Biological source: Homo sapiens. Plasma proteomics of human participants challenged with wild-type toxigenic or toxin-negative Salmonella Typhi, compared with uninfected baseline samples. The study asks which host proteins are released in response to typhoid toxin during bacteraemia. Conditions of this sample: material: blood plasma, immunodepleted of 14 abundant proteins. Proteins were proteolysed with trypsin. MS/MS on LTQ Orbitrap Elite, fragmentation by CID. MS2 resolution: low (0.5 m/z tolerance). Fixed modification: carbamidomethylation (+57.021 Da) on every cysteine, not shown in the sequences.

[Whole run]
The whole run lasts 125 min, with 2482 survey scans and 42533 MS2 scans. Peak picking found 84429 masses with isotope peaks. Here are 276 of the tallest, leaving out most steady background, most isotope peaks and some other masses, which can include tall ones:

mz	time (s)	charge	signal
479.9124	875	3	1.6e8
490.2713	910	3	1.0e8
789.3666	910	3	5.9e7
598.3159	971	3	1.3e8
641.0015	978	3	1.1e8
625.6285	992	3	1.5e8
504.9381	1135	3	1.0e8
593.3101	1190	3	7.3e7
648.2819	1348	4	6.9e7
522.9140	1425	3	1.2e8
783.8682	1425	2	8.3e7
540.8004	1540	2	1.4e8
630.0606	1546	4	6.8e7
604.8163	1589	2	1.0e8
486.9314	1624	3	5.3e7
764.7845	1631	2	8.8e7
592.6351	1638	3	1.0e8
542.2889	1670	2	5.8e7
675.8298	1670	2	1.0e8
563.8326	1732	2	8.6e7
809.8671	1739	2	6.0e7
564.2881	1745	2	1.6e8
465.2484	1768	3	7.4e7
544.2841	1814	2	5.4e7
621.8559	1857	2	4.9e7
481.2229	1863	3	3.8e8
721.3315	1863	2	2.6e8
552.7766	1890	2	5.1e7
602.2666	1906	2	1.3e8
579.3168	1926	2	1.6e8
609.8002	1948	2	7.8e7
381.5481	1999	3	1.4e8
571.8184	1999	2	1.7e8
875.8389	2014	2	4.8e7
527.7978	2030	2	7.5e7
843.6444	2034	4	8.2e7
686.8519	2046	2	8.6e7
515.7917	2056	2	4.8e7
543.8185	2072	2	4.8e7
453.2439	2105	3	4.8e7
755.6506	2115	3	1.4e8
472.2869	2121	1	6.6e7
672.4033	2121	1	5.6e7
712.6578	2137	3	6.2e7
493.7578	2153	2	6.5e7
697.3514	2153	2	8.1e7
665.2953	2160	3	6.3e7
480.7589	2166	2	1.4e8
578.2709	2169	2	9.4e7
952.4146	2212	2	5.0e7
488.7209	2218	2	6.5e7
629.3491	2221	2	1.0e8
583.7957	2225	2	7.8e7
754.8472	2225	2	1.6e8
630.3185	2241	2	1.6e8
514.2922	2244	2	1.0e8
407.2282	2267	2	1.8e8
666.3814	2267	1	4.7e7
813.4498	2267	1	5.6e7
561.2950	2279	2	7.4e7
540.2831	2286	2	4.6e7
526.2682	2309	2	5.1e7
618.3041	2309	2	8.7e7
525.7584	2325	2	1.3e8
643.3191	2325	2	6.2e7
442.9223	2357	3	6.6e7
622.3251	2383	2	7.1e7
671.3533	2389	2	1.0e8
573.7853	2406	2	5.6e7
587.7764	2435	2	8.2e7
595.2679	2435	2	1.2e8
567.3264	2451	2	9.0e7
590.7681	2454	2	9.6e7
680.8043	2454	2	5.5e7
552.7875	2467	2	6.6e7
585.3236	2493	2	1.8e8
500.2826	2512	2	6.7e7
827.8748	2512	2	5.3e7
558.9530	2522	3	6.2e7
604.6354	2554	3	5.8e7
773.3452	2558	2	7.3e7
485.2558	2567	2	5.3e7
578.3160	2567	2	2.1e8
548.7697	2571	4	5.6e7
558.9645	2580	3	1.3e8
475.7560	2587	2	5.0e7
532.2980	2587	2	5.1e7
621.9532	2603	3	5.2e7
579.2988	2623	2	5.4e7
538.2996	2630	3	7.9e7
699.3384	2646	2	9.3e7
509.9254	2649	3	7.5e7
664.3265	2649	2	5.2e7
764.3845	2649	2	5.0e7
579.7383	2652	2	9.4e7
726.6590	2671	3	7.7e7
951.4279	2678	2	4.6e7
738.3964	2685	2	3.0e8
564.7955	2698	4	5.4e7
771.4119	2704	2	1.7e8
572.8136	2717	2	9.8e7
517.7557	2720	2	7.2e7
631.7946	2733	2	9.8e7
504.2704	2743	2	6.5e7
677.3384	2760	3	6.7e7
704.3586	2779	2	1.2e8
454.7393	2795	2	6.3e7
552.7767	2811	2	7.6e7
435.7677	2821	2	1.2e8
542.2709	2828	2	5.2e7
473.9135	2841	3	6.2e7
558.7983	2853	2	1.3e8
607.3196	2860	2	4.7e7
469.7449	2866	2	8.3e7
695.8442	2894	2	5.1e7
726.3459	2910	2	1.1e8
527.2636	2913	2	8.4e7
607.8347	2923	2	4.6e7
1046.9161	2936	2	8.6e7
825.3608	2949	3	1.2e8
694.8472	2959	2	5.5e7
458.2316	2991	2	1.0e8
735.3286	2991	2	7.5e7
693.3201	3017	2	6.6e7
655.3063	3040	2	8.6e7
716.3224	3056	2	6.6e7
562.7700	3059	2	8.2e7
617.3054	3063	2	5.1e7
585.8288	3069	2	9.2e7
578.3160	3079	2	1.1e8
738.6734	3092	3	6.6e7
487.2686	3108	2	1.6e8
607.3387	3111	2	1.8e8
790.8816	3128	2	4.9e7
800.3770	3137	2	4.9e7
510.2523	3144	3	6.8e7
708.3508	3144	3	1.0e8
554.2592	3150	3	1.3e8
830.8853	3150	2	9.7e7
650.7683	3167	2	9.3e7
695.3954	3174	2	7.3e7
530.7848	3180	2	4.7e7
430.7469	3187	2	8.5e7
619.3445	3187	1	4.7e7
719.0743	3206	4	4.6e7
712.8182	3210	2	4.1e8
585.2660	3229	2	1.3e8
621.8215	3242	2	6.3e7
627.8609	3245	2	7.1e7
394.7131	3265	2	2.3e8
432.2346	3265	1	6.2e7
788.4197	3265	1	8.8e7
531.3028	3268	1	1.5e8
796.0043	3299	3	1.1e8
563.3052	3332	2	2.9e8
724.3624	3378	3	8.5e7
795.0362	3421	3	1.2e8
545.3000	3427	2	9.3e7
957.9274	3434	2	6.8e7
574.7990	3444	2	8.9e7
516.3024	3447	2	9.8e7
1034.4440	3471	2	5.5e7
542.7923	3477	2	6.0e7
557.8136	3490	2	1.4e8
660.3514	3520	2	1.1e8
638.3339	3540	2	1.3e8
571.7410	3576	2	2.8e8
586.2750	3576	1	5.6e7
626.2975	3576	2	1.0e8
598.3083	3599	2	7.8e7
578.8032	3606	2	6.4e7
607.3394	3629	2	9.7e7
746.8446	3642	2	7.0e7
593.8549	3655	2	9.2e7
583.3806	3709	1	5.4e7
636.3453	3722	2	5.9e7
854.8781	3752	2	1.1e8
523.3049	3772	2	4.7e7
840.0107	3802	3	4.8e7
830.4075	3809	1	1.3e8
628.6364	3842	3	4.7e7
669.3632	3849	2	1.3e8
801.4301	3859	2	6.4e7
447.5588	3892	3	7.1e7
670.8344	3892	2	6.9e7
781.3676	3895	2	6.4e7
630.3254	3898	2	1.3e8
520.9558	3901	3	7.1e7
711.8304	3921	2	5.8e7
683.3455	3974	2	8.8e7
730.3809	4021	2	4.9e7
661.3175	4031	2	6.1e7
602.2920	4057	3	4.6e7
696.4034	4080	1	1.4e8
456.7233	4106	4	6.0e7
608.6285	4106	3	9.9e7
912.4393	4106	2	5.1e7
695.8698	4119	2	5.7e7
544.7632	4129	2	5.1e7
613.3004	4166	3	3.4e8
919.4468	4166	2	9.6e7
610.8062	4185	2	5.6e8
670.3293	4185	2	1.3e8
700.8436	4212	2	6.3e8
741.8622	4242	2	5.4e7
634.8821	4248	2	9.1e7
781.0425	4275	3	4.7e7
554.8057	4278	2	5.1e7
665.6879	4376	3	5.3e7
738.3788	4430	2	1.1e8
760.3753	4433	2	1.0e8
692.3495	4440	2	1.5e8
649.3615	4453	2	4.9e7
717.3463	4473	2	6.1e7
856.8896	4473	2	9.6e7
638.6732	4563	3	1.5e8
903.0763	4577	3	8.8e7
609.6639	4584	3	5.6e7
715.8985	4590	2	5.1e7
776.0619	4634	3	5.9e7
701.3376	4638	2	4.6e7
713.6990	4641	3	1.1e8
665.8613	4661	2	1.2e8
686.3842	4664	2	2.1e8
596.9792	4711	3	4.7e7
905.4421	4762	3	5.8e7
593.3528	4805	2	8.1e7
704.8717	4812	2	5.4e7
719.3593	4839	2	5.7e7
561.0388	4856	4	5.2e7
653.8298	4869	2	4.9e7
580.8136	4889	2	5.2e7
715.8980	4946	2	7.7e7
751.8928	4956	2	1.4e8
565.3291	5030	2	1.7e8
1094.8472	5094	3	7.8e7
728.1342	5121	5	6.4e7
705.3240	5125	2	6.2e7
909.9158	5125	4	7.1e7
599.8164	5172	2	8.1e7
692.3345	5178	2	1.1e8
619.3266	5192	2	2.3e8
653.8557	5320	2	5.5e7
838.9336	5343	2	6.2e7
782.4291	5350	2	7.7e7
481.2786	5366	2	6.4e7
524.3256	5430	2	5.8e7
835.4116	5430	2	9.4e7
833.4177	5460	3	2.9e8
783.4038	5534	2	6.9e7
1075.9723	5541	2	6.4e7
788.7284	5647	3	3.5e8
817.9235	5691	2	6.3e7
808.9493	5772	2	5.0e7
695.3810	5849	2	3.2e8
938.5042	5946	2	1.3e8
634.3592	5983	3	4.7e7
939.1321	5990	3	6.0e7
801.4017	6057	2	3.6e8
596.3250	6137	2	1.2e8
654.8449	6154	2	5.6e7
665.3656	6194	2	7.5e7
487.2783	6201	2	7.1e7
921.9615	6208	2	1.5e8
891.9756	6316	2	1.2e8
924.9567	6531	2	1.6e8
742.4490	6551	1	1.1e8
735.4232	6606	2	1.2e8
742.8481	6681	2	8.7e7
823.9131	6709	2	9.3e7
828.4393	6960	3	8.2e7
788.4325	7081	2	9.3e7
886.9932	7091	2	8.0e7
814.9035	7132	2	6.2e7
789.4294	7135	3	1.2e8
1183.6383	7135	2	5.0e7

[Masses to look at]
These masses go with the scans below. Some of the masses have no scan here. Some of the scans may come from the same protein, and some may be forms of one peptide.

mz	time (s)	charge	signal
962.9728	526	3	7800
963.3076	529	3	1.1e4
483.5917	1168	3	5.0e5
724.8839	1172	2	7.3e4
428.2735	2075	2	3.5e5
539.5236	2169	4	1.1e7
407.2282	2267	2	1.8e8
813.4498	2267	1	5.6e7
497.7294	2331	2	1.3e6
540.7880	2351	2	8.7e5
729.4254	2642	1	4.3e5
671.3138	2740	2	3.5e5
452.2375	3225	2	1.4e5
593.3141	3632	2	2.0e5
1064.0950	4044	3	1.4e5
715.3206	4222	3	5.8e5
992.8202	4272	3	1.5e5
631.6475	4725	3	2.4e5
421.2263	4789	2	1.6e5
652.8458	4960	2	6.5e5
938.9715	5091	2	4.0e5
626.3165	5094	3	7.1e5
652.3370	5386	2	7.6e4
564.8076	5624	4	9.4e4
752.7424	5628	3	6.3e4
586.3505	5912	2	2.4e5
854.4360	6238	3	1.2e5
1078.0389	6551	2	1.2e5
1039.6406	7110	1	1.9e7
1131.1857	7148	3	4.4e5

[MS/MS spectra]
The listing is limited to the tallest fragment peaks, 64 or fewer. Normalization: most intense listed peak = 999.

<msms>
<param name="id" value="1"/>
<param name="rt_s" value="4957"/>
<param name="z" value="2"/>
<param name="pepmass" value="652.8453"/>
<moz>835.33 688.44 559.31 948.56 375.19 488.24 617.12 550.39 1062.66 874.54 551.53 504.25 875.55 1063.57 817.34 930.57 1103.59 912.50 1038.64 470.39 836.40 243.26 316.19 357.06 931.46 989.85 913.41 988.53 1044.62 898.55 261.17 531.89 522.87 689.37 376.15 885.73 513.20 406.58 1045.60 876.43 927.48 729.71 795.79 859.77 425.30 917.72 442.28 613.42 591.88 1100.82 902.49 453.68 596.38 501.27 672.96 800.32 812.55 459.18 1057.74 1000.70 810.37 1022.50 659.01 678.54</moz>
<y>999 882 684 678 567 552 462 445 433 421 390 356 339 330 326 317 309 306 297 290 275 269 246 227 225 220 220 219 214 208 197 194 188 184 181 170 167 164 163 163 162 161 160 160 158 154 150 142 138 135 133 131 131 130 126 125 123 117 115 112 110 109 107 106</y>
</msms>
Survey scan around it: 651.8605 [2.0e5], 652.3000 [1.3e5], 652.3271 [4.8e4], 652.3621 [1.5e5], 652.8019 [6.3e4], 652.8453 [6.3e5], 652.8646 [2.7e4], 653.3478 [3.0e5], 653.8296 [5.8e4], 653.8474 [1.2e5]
Peak labels: y2 = 261.17; y3 = 375.19; y4 = 488.24; y5 = 559.31; y6 = 688.44; y7 = 835.33; y8 = 948.56; y9 = 1062.66; y9++ = 531.89; y10++ = 596.38; b2 = 243.26; b3 = 357.06; b4 = 470.39; b5 = 617.12; b7 = 817.34; b8 = 930.57; b9 = 1044.62; b7-NH3 = 800.32; b8-H2O = 912.50; a4 = 442.28; y3 iso1 = 376.15; y6 iso1 = 689.37; y7 iso1 = 836.40; b8 iso1 = 931.46; b9 iso1 = 1045.60; y9 iso1 = 1063.57
Matches:
1. LENLFEALNNK (high)
Protein: Caspase-14 (CASP14, P31944), a common contaminant

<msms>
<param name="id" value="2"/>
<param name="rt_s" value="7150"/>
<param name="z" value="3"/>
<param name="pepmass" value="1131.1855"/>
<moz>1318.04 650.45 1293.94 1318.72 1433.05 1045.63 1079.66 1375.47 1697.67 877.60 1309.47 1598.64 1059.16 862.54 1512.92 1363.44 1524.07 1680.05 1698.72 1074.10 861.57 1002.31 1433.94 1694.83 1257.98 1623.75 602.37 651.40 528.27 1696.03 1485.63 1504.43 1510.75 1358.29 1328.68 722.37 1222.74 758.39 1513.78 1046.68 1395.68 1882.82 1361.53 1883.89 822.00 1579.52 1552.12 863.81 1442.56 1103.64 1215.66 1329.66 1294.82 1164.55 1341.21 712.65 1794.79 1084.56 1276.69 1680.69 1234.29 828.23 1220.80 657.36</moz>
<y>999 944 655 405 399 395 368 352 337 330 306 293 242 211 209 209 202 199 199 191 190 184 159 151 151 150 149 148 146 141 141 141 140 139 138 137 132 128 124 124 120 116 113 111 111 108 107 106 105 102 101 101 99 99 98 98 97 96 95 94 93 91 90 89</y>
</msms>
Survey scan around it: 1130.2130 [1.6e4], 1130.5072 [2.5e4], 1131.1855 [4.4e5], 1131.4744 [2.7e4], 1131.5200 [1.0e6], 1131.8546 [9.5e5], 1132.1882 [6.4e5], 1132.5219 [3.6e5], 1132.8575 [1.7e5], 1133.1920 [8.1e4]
Peak labels: y5 = 650.45; y7 = 877.60; y11 = 1395.68; y12 = 1510.75; y13 = 1623.75; y14 = 1694.83; y23++ = 1318.04; y24++ = 1375.47; y25++ = 1433.05; y26++ = 1512.92; b4 = 528.27; b6 = 758.39; b13 = 1485.63; b14 = 1598.64; b15 = 1697.67; b22++ = 1257.98; y10-NH3 = 1215.66; b15-NH3 = 1680.69; b26-H2O++ or y26-NH3++ = 1504.43; y5 iso1 = 651.40; y14 iso1 = 1696.03; b15 iso1 = 1698.72
Matches:
1. [Formyl]-QPNCDDPETEEAALVAIDYINQNLPWGYK (very low)
Protein: Alpha-2-HS-glycoprotein (AHSG, P02765), if the peptide is right

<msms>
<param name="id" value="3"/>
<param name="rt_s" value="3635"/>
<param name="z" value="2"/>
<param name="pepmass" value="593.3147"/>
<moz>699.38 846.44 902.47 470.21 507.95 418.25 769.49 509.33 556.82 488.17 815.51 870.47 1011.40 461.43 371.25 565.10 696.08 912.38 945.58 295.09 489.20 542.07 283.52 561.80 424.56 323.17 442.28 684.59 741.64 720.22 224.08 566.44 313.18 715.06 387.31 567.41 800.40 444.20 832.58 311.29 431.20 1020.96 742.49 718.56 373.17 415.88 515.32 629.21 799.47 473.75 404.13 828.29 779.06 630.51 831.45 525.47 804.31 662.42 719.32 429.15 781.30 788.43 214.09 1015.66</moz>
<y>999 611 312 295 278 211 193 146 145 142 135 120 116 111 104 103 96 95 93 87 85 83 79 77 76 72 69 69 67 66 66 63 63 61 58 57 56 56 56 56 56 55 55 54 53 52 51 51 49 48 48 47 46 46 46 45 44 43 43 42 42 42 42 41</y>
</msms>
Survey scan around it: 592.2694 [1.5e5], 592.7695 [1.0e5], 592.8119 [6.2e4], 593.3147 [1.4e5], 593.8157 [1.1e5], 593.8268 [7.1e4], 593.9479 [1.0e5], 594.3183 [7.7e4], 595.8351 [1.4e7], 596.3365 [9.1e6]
Peak labels: y3 = 387.31; y4 = 444.20; y5 = 515.32; y6 = 629.21; y8 = 815.51; y9 = 902.47; y10 = 1015.66; b4 = 371.25; b9 = 799.47; b10 = 912.38; b11 = 1011.40; b9-H2O = 781.30
Matches:
1. [Formyl]-AAISGENAGLVR (fairly high)
Protein: Inter-alpha-trypsin inhibitor heavy chain H1 (ITIH1, P19827)

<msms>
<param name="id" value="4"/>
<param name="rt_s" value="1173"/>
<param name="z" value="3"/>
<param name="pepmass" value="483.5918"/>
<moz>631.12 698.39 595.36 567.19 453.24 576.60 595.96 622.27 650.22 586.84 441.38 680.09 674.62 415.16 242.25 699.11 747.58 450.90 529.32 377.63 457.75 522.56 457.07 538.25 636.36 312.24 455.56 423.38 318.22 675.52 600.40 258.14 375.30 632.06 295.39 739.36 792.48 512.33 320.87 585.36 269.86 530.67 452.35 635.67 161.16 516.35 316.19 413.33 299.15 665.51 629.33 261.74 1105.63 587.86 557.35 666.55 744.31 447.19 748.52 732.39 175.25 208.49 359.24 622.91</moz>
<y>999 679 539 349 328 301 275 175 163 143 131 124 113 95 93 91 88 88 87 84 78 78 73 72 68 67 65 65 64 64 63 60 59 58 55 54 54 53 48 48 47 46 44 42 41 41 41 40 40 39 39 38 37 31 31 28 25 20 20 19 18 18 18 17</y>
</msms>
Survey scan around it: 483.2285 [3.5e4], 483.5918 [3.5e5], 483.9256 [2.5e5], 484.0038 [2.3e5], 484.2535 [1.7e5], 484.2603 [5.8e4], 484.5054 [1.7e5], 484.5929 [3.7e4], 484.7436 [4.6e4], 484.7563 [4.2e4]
Peak labels: y1 = 175.25; y3 = 375.30; y4 = 522.56; y5 = 650.22; y6 = 747.58; y8++ = 516.35; y9++ = 567.19; y10++ = 595.36; y11++ = 631.12; y12++ = 674.62; y11-H2O+++ = 415.16; b3-H2O = 242.25; a2 = 161.16; y11-H2O++ or y11-NH3++ = 622.27; y6 iso1 = 748.52
Matches:
1. TSAGTRQPQFISR (high)
Protein: Vitronectin (VTN, P04004)

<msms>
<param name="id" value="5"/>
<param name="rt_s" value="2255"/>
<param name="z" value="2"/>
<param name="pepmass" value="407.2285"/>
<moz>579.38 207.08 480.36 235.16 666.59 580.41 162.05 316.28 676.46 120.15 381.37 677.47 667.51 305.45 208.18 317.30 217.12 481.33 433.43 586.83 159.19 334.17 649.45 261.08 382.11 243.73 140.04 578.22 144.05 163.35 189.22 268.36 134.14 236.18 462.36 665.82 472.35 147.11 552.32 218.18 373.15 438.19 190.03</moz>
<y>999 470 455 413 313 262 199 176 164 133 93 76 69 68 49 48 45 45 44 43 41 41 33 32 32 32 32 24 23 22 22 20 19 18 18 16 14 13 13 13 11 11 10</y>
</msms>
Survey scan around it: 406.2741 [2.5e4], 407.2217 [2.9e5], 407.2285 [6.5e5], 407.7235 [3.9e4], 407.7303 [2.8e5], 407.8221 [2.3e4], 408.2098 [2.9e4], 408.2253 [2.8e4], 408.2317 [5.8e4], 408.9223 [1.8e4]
Peak labels: y3 = 381.37; y4 = 480.36; y5 = 579.38; y6 = 666.59; b2 = 235.16; b4 = 433.43; b2-H2O = 217.12; b3-H2O = 316.28; a2 = 207.08; y4 iso1 = 481.33; y5 iso1 = 580.41
Matches:
1. FSVVYAK (high)
Protein: Alpha-2-HS-glycoprotein (AHSG, P02765)

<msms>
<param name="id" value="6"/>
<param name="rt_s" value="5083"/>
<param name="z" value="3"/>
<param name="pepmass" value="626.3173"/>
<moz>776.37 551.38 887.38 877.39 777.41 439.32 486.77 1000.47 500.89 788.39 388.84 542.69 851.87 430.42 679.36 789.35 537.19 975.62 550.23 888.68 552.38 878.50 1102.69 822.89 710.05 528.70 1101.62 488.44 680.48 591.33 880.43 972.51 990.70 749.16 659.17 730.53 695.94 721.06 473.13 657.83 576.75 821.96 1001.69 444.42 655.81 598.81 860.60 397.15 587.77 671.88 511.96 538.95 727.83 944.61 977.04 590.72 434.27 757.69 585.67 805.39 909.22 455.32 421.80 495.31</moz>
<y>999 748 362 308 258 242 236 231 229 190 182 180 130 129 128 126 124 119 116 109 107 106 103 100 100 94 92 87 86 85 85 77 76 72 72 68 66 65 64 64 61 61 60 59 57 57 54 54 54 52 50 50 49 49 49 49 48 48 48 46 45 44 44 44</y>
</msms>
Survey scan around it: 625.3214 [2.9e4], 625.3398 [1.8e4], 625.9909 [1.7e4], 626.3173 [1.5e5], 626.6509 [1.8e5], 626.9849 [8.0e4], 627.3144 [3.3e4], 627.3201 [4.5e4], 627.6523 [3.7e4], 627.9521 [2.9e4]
Peak labels: y4 = 550.23; y5 = 679.36; y6 = 776.37; y6++ = 388.84; y7 = 877.39; y7++ = 439.32; b6 = 788.39; b7 = 887.38; b7++ = 444.42; b8 = 1000.47; b8++ = 500.89; b9 = 1101.62; b9++ = 551.38; b14++ = 851.87; y8-H2O++ = 486.77; y6 iso1 = 777.41; y7 iso1 = 878.50
Matches:
1. MREIEEVLTPEMLMR (high)
Protein: Kallistatin (SERPINA4, P29622)

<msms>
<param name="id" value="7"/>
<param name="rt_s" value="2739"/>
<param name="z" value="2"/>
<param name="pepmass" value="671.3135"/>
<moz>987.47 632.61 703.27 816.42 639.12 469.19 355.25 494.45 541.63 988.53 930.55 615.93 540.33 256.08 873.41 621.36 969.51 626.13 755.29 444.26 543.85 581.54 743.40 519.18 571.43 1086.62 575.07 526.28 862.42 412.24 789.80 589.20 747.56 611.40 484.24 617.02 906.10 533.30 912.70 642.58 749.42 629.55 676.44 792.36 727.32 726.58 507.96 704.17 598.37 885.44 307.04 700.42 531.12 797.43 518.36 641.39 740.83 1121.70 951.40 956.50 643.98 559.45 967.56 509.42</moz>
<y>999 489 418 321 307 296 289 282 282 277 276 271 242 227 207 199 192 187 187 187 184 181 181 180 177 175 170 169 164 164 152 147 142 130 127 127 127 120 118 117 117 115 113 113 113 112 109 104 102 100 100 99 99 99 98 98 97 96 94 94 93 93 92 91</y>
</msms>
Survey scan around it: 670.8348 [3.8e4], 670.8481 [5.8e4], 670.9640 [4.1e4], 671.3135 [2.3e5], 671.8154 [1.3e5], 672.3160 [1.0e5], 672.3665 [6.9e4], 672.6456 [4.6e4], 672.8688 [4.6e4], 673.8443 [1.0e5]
Peak labels: y2 = 307.04; y3 = 444.26; y6 = 703.27; y7 = 816.42; y8 = 873.41; y9 = 930.55; y10 = 987.47; y10++ = 494.45; y11 = 1086.62; y11++ = 543.85; b2 = 256.08; b3 = 355.25; b4 = 412.24; b5 = 469.19; b6 = 526.28; b7-H2O = 621.36; y6 iso1 = 704.17; y10 iso1 = 988.53
Matches:
1. [Formyl]-INVGGGLSGDHCK (fairly high)
Protein: Complement component C8 alpha chain (C8A, P07357)

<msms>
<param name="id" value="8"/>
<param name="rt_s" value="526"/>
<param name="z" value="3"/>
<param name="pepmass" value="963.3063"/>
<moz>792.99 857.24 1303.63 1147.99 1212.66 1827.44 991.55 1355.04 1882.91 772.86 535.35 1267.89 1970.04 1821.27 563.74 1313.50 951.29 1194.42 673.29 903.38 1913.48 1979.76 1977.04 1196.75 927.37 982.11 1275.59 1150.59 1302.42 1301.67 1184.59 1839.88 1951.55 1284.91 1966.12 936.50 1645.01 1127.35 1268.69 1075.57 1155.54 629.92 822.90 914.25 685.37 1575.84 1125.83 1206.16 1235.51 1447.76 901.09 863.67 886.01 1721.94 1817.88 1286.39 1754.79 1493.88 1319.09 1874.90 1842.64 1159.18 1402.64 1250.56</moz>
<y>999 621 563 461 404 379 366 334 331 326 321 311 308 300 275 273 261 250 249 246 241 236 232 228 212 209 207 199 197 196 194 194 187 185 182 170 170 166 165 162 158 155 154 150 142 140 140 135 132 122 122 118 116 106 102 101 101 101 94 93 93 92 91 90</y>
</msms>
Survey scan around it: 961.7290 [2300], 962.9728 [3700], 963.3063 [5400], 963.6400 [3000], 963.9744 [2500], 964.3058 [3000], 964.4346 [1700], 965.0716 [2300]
Peak labels: y6 = 685.37; y8 = 982.11; y11 = 1286.39; y15++ = 792.99; y16++ = 857.24; y22++ = 1267.89; b10 = 1303.63; b13++ = 772.86; b24++ = 1355.04; y23-H2O++ = 1302.42
Matches:
1. HQSPDCCECEPSGGSGCCHSSGDCC as its M+1 isotope (fairly high)
Protein: Late cornified envelope protein 2A (LCE2A, Q5TA79)

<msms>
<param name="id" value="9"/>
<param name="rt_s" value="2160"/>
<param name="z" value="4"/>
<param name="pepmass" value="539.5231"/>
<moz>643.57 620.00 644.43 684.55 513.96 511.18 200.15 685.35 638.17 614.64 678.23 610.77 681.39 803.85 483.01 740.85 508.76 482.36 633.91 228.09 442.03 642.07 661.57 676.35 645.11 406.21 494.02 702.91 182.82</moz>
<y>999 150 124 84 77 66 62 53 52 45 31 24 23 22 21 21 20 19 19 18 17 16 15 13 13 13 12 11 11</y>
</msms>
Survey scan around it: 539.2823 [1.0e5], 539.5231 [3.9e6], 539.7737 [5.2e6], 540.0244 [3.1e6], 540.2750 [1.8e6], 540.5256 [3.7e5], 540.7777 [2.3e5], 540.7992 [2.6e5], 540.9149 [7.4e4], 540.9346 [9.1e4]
Peak labels: y12++ or b14++ = 643.57
Matches:
1. IADVTSGLIGGEDGRVYVYNG (low)
Protein: Phosphatidylinositol-glycan-specific phospholipase D (GPLD1, P80108), if the peptide is right

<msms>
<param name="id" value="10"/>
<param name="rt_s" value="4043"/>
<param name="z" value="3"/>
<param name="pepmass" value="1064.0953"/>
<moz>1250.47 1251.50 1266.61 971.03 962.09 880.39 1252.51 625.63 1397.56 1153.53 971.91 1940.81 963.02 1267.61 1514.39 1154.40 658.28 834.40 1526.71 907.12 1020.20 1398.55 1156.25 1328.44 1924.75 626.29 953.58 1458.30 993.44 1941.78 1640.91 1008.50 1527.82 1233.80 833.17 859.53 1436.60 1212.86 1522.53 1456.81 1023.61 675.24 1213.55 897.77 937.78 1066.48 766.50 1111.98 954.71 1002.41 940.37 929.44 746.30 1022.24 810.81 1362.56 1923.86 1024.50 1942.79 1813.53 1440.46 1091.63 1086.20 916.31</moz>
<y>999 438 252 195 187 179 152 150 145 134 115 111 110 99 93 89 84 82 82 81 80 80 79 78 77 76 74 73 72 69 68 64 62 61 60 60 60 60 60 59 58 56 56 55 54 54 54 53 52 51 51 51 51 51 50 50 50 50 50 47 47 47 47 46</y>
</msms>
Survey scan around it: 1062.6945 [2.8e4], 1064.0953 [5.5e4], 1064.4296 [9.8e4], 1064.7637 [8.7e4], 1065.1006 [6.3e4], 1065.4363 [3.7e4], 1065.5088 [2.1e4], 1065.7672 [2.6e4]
Peak labels: y7 = 880.39; y8 = 993.44; y10 = 1250.47; y16 = 1924.75; b5 = 658.28; b8 = 1066.48; b10 = 1266.61; b11 = 1397.56; b12 = 1526.71; b15++ = 907.12; b16 = 1940.81; b16++ = 971.03; b19++ = 1156.25; b25++ = 1522.53; b16-H2O++ = 962.09; y9 or b9 = 1153.53; y10 iso1 = 1251.50; b10 iso1 = 1267.61; b11 iso1 = 1398.55; b12 iso1 = 1527.82; b16 iso1 = 1941.78
Matches:
1. RQEEDCTFSIMENN[Deamidated]GQPCINDDEEMK (medium)
2. RQEEDCTFSIMENNGQ[Deamidated]PCINDDEEMK (very low)
3. RQEEDCTFSIMEN[Deamidated]NGQPCINDDEEMK (very low)
Protein: Complement component C6 (C6, P13671)

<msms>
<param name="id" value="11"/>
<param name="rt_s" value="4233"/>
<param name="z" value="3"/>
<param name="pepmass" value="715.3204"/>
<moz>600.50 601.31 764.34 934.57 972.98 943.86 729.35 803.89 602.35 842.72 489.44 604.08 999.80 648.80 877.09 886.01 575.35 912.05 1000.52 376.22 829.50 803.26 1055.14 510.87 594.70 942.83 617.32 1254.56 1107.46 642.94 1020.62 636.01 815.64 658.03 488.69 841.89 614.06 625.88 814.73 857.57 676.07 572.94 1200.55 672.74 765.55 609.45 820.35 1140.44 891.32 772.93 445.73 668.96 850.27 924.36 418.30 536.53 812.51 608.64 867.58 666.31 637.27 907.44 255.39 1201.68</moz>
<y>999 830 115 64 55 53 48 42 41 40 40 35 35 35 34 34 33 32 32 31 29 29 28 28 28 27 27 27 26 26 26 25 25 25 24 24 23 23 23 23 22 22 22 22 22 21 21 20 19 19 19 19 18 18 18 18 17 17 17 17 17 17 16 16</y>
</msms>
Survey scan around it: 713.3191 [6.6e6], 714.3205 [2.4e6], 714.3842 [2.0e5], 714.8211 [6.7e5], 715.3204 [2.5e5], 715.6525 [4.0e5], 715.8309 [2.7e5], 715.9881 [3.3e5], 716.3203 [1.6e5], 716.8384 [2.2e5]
Peak labels: none made
Matches: no peptide assigned

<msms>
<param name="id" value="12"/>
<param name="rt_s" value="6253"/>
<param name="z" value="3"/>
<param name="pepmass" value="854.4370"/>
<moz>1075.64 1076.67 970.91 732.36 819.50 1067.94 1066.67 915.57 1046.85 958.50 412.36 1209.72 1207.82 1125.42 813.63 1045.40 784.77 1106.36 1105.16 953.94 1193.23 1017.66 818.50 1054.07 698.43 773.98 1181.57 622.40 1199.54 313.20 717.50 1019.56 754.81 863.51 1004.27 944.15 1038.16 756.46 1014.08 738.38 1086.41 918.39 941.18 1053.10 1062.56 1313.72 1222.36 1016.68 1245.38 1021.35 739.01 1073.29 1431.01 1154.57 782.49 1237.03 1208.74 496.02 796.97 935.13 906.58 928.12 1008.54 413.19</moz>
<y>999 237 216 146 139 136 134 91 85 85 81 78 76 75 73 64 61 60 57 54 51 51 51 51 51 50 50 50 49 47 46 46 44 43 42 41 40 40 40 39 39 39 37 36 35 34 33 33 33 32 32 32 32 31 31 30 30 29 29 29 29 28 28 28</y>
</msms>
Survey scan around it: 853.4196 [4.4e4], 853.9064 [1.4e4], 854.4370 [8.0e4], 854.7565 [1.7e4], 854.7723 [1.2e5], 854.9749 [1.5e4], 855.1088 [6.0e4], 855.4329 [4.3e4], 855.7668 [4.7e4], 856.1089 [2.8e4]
Peak labels: y7 = 732.36; y8 = 819.50; y9 = 918.39; y10 = 1019.56; y18++ = 970.91; y20++ = 1075.64; y21++ = 1125.42; b3 = 313.20; b4 = 412.36; b6 = 622.40; b17++ = 915.57; b18++ = 944.15; y20-H2O++ = 1066.67; b4 iso1 = 413.19
Matches:
1. AQLVPLPPSTYVEFTVSGTD[Dehydrated]CVAK (very low)
2. AQLVPLPPSTYVEFTVSGT[Dehydrated]DCVAK (very low)
Protein: Alpha-2-HS-glycoprotein (AHSG, P02765), if the peptide is right

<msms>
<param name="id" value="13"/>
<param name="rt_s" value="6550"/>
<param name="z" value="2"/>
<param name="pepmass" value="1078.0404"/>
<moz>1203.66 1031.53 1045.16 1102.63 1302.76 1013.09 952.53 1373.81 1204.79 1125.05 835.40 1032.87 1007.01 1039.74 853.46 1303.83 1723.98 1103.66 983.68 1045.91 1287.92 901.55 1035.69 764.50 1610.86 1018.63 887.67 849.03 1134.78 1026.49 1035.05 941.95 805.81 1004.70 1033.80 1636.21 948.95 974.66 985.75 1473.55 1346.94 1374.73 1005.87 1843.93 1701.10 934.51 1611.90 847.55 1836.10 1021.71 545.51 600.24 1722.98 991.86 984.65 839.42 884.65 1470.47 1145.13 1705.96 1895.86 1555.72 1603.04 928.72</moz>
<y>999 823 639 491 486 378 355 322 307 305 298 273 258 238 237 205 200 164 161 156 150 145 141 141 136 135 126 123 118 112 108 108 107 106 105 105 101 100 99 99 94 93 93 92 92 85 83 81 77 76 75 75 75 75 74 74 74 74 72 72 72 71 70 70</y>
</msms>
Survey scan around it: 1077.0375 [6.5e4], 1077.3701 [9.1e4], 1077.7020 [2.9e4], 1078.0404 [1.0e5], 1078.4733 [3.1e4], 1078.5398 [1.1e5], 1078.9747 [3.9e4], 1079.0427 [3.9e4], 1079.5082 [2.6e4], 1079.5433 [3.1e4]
Peak labels: y5 = 545.51; y10 = 1031.53; y11 = 1102.63; y12 = 1203.66; y13 = 1302.76; y14 = 1373.81; y17 = 1722.98; y18 = 1836.10; b8 = 853.46; b9 = 952.53; b16 = 1610.86; b17 = 1723.98; b19 = 1895.86; y20-H2O++ = 1018.63; b7-H2O = 764.50; b8-H2O = 835.40; b10-H2O = 1035.69; b9-H2O or y9 = 934.51; y11 iso1 = 1103.66; y12 iso1 = 1204.79; y13 iso1 = 1303.83; b16 iso1 = 1611.90
Matches:
1. TAFISDFAVTAD[Dehydrated]GNAFIGDIK (fairly high)
Protein: Inter-alpha-trypsin inhibitor heavy chain H1 (ITIH1, P19827)

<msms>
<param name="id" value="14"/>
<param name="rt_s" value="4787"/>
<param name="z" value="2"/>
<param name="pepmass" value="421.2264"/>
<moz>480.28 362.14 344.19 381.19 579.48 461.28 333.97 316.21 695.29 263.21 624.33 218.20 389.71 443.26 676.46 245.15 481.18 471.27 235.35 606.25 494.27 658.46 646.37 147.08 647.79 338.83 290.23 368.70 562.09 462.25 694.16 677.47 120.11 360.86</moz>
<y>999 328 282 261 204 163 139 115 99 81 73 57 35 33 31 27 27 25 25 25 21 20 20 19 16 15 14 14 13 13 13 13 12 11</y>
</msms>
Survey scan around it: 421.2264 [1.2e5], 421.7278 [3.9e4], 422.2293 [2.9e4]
Compared with scan 5, this peptide measures about 28.00 Da heavier. Shared peaks include that scan's y3, y4 and y5. Moved by the same mass: scan 5's b2 to 263.21, b4 to 461.28.
Peak labels: y1 = 147.08; y2 = 218.20; y3 = 381.19; y4 = 480.28; y5 = 579.48; b2 = 263.21; b3 = 362.14; b4 = 461.28; b5 = 624.33; b6 = 695.29; y6-H2O = 676.46; b2-H2O = 245.15; b3-H2O = 344.19; b4-H2O = 443.26; b5-H2O = 606.25; y4 iso1 = 481.18; y6-H2O iso1 = 677.47
Matches:
1. FS[Formyl]VVYAK (low)
2. [Formyl]-FSVVYAK (very low)
Protein: Alpha-2-HS-glycoprotein (AHSG, P02765)

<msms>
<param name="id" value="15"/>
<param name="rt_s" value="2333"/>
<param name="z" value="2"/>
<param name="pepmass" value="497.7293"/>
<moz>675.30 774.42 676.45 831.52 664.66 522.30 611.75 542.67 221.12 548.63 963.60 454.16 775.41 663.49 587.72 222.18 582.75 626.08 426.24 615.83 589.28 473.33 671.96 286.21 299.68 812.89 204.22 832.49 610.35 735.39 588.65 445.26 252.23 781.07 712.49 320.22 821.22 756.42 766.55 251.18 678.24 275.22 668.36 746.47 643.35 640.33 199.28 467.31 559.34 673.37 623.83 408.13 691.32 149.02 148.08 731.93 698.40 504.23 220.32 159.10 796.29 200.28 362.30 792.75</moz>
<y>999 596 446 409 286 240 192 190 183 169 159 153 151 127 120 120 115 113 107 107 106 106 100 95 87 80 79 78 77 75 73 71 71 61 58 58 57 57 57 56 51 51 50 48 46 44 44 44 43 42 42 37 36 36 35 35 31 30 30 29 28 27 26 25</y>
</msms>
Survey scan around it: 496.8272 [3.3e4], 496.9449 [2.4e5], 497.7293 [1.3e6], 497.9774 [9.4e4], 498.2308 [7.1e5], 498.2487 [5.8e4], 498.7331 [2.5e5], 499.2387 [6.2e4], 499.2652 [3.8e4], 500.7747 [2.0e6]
Peak labels: y3 = 473.33; y5 = 675.30; y6 = 774.42; y7 = 831.52; b2 = 221.12; b3 = 320.22; b5 = 522.30; y6-H2O = 756.42; b5-H2O = 504.23; y5 iso1 = 676.45; y6 iso1 = 775.41; y7 iso1 = 832.49
Matches:
1. YGVSDYYK (high)
Protein: Immunoglobulin G-binding protein G (spg, P06654, Streptococcus sp.), a common contaminant

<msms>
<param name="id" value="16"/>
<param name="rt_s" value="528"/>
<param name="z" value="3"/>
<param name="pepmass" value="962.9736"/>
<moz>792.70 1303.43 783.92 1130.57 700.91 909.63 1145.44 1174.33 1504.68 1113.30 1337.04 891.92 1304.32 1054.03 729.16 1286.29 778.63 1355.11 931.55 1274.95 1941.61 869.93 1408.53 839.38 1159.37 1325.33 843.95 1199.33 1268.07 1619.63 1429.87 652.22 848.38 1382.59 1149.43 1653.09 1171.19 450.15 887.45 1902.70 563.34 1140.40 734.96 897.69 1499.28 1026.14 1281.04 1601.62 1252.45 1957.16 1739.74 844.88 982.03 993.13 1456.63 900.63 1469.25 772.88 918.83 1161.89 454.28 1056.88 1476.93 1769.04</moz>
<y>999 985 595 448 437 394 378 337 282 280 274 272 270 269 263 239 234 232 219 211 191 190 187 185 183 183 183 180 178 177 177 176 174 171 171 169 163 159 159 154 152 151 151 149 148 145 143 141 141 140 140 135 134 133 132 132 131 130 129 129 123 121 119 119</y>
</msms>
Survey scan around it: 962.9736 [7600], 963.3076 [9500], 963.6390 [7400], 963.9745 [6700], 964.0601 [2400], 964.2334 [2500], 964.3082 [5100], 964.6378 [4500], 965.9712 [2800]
Peak labels: y3 = 454.28; y8 = 982.03; y10 = 1199.33; y11 = 1286.29; y15++ = 792.70; y20++ = 1161.89; y22++ = 1268.07; b4 = 450.15; b9 = 1174.33; b10 = 1303.43; b10++ = 652.22; b13++ = 772.88; b14 = 1601.62; b20++ = 1145.44; b23++ = 1274.95; b24++ = 1355.11; y15-H2O++ = 783.92; y16-H2O++ = 848.38; y13++ or b11++ = 700.91; b10 iso1 = 1304.32
Matches:
1. HQSPDCCECEPSGGSGCCHSSGDCC (high)
Protein: Late cornified envelope protein 2A (LCE2A, Q5TA79)

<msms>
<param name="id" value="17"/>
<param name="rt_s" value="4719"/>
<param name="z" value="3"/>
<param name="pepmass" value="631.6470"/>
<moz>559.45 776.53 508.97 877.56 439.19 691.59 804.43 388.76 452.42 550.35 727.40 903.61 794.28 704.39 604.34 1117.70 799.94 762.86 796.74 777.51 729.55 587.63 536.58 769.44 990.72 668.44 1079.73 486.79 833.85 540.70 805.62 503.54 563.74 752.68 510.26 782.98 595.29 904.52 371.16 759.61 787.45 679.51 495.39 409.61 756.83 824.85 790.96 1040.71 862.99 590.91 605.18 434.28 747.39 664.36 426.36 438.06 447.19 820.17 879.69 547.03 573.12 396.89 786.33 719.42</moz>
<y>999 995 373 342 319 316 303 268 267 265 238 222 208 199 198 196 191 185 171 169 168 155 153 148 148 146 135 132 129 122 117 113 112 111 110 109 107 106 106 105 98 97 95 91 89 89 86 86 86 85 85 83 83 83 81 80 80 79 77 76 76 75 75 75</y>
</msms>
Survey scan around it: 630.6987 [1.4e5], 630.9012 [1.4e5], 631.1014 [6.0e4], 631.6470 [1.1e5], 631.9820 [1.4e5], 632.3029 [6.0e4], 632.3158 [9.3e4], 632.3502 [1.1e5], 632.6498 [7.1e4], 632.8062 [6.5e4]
Relative to scan 6, the neutral mass is about 15.99 Da heavier. Recurring here: scan 6's y4, y5, y6, y7 and y7++. Shifted by that mass, divided by the ion's charge: scan 6's b6 to 804.43, b7 to 903.61, b7++ to 452.42, b8++ to 508.97, b9 to 1117.70.
Peak labels: y4 = 550.35; y5 = 679.51; y6 = 776.53; y7 = 877.56; y7++ = 439.19; y8 = 990.72; b6 = 804.43; b7 = 903.61; b7++ = 452.42; b8++ = 508.97; b9 = 1117.70; b9++ = 559.45; b6-NH3 = 787.45; y6 iso1 = 777.51; b6 iso1 = 805.62; b7 iso1 = 904.52
Matches:
1. M[Oxidation]REIEEVLTPEMLMR (high)
Protein: Kallistatin (SERPINA4, P29622)

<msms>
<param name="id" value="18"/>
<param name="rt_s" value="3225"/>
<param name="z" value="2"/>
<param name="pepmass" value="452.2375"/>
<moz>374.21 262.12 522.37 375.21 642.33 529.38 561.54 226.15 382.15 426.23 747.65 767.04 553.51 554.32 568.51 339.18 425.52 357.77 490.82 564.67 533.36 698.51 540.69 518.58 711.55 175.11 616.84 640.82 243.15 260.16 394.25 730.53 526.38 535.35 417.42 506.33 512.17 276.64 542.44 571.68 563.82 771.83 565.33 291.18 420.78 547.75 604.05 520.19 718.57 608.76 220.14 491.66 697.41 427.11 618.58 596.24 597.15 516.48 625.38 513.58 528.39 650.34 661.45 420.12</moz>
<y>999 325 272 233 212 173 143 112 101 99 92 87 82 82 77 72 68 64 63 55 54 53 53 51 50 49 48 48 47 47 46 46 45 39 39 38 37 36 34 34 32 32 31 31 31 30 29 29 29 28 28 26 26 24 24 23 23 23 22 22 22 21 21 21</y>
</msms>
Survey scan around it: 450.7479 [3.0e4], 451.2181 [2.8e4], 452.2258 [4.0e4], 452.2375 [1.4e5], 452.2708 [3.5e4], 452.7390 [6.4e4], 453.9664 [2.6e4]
Relative to scan 4, this peptide measures about 545.29 Da lighter. Recurring here: scan 4's y1, y3, y4 and y5.
Peak labels: y1 = 175.11; y2 = 262.12; y3 = 375.21; y4 = 522.37; y5 = 650.34; y6++ = 374.21; b3 = 382.15; b4 = 529.38; b5 = 642.33; b4-NH3 = 512.17; b5-NH3 = 625.38; a2 = 226.15
Matches:
1. [Formyl]-QPQFISR (fairly high)
Protein: Vitronectin (VTN, P04004) (or a close relative)

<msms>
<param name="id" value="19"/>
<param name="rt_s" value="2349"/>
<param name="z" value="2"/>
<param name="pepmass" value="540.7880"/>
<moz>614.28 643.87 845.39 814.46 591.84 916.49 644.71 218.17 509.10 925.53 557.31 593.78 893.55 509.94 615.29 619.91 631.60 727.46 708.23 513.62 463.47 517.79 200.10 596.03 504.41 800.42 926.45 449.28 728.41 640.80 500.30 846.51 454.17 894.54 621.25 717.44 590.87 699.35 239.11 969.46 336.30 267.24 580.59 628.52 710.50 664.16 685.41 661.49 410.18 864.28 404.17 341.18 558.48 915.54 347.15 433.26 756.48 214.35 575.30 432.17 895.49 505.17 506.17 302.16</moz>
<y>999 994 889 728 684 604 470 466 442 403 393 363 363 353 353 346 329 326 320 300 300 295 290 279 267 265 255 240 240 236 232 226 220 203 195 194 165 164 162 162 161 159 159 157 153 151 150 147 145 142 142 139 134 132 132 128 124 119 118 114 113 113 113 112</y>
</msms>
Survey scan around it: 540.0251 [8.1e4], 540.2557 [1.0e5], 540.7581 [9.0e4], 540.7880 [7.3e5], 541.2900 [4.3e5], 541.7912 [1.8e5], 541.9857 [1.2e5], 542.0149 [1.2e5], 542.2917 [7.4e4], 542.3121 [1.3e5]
Peak labels: y2 = 218.17; y3 = 347.15; y5 = 557.31; y6 = 614.28; y7 = 727.46; y8 = 814.46; y9 = 915.54; b2 = 267.24; b6 = 621.25; y2-H2O = 200.10; b8-H2O = 845.39; b9-H2O = 916.49; a2 = 239.11; b4-H2O or y9-H2O++ = 449.28; y5 iso1 = 558.48; y6 iso1 = 615.29; b8-H2O iso1 = 846.51
Matches:
1. [Formyl]-HTSLGPLEAK (fairly high)
Protein: Complement component C8 alpha chain (C8A, P07357)

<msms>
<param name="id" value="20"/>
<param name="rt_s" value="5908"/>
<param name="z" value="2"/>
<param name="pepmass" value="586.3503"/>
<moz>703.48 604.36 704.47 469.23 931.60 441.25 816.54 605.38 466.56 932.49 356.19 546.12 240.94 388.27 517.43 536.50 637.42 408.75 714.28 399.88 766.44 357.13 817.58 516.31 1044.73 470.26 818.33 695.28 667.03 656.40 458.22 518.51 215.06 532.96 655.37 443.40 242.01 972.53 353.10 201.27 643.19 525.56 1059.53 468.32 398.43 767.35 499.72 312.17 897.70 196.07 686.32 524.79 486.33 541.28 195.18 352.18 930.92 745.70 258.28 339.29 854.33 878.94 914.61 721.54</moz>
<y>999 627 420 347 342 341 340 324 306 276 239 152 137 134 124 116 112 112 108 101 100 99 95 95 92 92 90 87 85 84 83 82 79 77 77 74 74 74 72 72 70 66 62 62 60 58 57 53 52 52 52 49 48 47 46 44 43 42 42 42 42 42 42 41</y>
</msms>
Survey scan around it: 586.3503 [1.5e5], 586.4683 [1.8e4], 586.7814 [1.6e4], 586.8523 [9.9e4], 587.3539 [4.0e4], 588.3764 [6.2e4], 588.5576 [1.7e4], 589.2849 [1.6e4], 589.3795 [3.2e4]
Peak labels: y3 = 388.27; y4 = 517.43; y5 = 604.36; y6 = 703.48; y6++ = 352.18; y7 = 816.54; y7++ = 408.75; y8 = 931.60; y8++ = 466.56; b3 = 356.19; b4 = 469.23; b6 = 655.37; y2-NH3 = 258.28; y6-NH3 = 686.32; y7-H2O++ = 399.88; y8-NH3 = 914.61; b6-H2O = 637.42; b7-H2O = 766.44; a4 = 441.25; b4 iso1 = 470.26; y5 iso1 = 605.38; y6 iso1 = 704.47; b7-H2O iso1 = 767.35; y7 iso1 = 817.58
Matches:
1. [Formyl]-IVDLVSELKK (fairly high)
Protein: Kallistatin (SERPINA4, P29622)

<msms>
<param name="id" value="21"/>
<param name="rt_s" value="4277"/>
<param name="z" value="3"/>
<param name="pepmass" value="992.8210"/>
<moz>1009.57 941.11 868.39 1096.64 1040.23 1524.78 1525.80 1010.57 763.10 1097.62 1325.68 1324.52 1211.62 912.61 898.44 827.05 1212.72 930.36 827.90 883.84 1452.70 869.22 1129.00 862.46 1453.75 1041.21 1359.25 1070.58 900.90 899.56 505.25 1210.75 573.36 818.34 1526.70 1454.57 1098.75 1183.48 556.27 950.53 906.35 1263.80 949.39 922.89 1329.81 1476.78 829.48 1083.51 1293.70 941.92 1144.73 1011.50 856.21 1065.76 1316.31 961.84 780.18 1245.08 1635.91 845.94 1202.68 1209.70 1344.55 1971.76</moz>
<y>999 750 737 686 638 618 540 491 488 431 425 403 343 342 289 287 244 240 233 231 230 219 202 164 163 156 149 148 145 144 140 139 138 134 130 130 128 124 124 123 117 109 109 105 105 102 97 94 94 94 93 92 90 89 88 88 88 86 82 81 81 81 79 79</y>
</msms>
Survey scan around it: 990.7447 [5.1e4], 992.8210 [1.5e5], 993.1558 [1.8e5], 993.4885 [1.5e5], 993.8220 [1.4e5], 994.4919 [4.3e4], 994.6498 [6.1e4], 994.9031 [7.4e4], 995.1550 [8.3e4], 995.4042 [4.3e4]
Peak labels: y5 = 573.36; y8 = 912.61; y9 = 1009.57; y9++ = 505.25; y10 = 1096.64; y11 = 1211.62; y14 = 1524.78; y14++ = 763.10; y15++ = 827.05; y19++ = 1040.23; y25++ = 1359.25; y26+++ = 930.36; b9 = 898.44; b12 = 1209.70; b14 = 1452.70; b23++ = 1202.68; b24+++ = 845.94; y5-NH3 = 556.27; b17++ or b25+++ = 883.84; y17++ or b18++ = 941.11; b25++ or b13 = 1324.52; b9 iso1 = 899.56; y9 iso1 = 1010.57; y10 iso1 = 1097.62; y11 iso1 = 1212.72; b14 iso1 = 1453.75; y14 iso1 = 1525.80
Matches:
1. GMAD[Dehydrated]QDGLKPTIDKPSEDSPPLEMLGPR (very low)
2. GMADQD[Dehydrated]GLKPTIDKPSEDSPPLEMLGPR (very low)
Protein: Inter-alpha-trypsin inhibitor heavy chain H1 (ITIH1, P19827), if the peptide is right

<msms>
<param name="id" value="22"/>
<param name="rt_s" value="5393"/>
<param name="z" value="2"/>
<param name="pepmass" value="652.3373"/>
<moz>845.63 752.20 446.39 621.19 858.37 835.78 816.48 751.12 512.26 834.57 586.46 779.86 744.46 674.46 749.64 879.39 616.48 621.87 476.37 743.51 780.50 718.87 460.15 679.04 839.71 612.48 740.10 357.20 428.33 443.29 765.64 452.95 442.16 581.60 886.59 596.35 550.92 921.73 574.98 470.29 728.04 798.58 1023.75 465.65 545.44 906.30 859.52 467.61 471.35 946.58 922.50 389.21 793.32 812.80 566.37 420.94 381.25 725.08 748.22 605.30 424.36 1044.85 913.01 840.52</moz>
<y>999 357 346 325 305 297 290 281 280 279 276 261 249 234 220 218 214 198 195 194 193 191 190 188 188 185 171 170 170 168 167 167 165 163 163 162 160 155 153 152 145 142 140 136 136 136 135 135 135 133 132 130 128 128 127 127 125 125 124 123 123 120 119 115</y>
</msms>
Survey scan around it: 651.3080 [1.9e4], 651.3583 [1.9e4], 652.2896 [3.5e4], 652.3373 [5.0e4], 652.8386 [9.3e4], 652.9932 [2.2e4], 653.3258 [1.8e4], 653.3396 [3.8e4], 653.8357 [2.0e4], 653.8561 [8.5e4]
Peak labels: y3 = 389.21; y4 = 446.39; y5 = 545.44; y6 = 674.46; y7 = 834.57; b3 = 357.20; b4 = 470.29; b7 = 858.37; b7 iso1 = 859.52
Matches:
1. [Formyl]-TLNICEVGTIR (fairly high)
Protein: Complement component C6 (C6, P13671)

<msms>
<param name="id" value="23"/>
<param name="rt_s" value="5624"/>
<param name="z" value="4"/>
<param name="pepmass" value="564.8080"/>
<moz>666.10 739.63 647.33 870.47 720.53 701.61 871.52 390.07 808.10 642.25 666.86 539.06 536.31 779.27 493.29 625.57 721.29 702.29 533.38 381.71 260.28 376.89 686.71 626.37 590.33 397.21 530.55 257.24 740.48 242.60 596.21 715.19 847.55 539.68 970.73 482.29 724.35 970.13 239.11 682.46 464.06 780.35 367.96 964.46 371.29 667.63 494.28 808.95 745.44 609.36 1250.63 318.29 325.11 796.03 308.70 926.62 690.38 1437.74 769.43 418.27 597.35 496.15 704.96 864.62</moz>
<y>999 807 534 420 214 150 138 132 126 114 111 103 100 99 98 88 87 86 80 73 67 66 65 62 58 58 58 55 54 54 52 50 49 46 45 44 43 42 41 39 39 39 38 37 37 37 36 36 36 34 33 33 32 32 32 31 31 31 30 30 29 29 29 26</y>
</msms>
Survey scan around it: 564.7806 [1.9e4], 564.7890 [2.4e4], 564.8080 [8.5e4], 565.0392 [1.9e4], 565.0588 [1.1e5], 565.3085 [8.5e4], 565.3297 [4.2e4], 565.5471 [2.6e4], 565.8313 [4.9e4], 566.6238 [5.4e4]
Peak labels: y8 = 964.46; y11++ = 666.10; y12++ = 739.63; y12+++ = 493.29; y13++ = 808.10; y13+++ = 539.06; y14++ = 864.62; y16++ = 970.13; y17+++ = 701.61; y18+++ = 720.53; b3 = 318.29; b6 = 642.25; b7 = 779.27; b7++ = 390.07; b8 = 926.62; b4-H2O = 397.21; b11++ or y16+++ = 647.33; b7 iso1 = 780.35
Matches:
1. PGYPNLHFPLRPYYVGPIR (fairly high)
Protein: Opiorphin prepropeptide (OPRPN, Q99935)

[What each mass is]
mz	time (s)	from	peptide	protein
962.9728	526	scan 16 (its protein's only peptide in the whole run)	HQSPDCCECEPSGGSGCCHSSGDCC	LCE2A (rests on one peptide)
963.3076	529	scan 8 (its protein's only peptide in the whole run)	HQSPDCCECEPSGGSGCCHSSGDCC as its M+1 isotope	LCE2A (rests on one peptide)
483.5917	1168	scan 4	TSAGTRQPQFISR	VTN
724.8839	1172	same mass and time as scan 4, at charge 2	TSAGTRQPQFISR	VTN
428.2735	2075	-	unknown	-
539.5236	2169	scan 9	IADVTSGLIGGEDGRVYVYNG (uncertain)	GPLD1, if the peptide is right
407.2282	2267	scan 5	FSVVYAK	AHSG
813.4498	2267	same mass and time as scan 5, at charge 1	FSVVYAK	AHSG
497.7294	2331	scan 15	YGVSDYYK	spg of Streptococcus sp., a contaminant
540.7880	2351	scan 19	[Formyl]-HTSLGPLEAK	C8A
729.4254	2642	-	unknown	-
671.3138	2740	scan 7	[Formyl]-INVGGGLSGDHCK	C8A
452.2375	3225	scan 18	[Formyl]-QPQFISR	VTN (or a close relative)
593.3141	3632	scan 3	[Formyl]-AAISGENAGLVR	ITIH1
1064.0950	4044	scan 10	RQEEDCTFSIMENN[Deamidated]GQPCINDDEEMK (site uncertain)	C6
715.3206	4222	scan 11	unknown	-
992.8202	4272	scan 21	GMAD[Dehydrated]QDGLKPTIDKPSEDSPPLEMLGPR (only a guess)	ITIH1, if the peptide is right
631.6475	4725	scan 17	M[Oxidation]REIEEVLTPEMLMR	SERPINA4
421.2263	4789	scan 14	FS[Formyl]VVYAK (site uncertain)	AHSG
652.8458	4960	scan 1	LENLFEALNNK	CASP14, a contaminant
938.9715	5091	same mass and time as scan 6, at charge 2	MREIEEVLTPEMLMR	SERPINA4
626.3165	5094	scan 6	MREIEEVLTPEMLMR	SERPINA4
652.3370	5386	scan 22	[Formyl]-TLNICEVGTIR	C6
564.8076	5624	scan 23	PGYPNLHFPLRPYYVGPIR	OPRPN
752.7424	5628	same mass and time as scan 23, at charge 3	PGYPNLHFPLRPYYVGPIR	OPRPN
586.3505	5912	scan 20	[Formyl]-IVDLVSELKK	SERPINA4
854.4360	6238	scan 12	AQLVPLPPSTYVEFTVSGTD[Dehydrated]CVAK (only a guess)	AHSG, if the peptide is right
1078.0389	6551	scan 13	TAFISDFAVTAD[Dehydrated]GNAFIGDIK	ITIH1
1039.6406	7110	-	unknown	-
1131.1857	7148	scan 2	[Formyl]-QPNCDDPETEEAALVAIDYINQNLPWGYK (only a guess)	AHSG, if the peptide is right

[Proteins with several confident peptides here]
- Scans 3 and 13: 2 peptides of Inter-alpha-trypsin inhibitor heavy chain H1 (ITIH1, P19827). These scans cover residues 94-114 and 126-137 of its 911 residues. Scan 21 may belong here too.
- Scans 4 and 18: 2 peptides of Vitronectin (VTN, P04004). These scans cover residues 325-337 of its 478 residues. 1 of the peptides could also come from a close relative.
- Scans 6, 17 and 20: 2 peptides of Kallistatin (SERPINA4, P29622). These scans cover residues 194-203 and 286-300 of its 427 residues.
- Scans 7 and 19: 2 peptides of Complement component C8 alpha chain (C8A, P07357). These scans cover residues 388-400 and 470-479 of its 584 residues.
- Scans 10 and 22: 2 peptides of Complement component C6 (C6, P13671). These scans cover residues 606-631 and 908-918 of its 934 residues.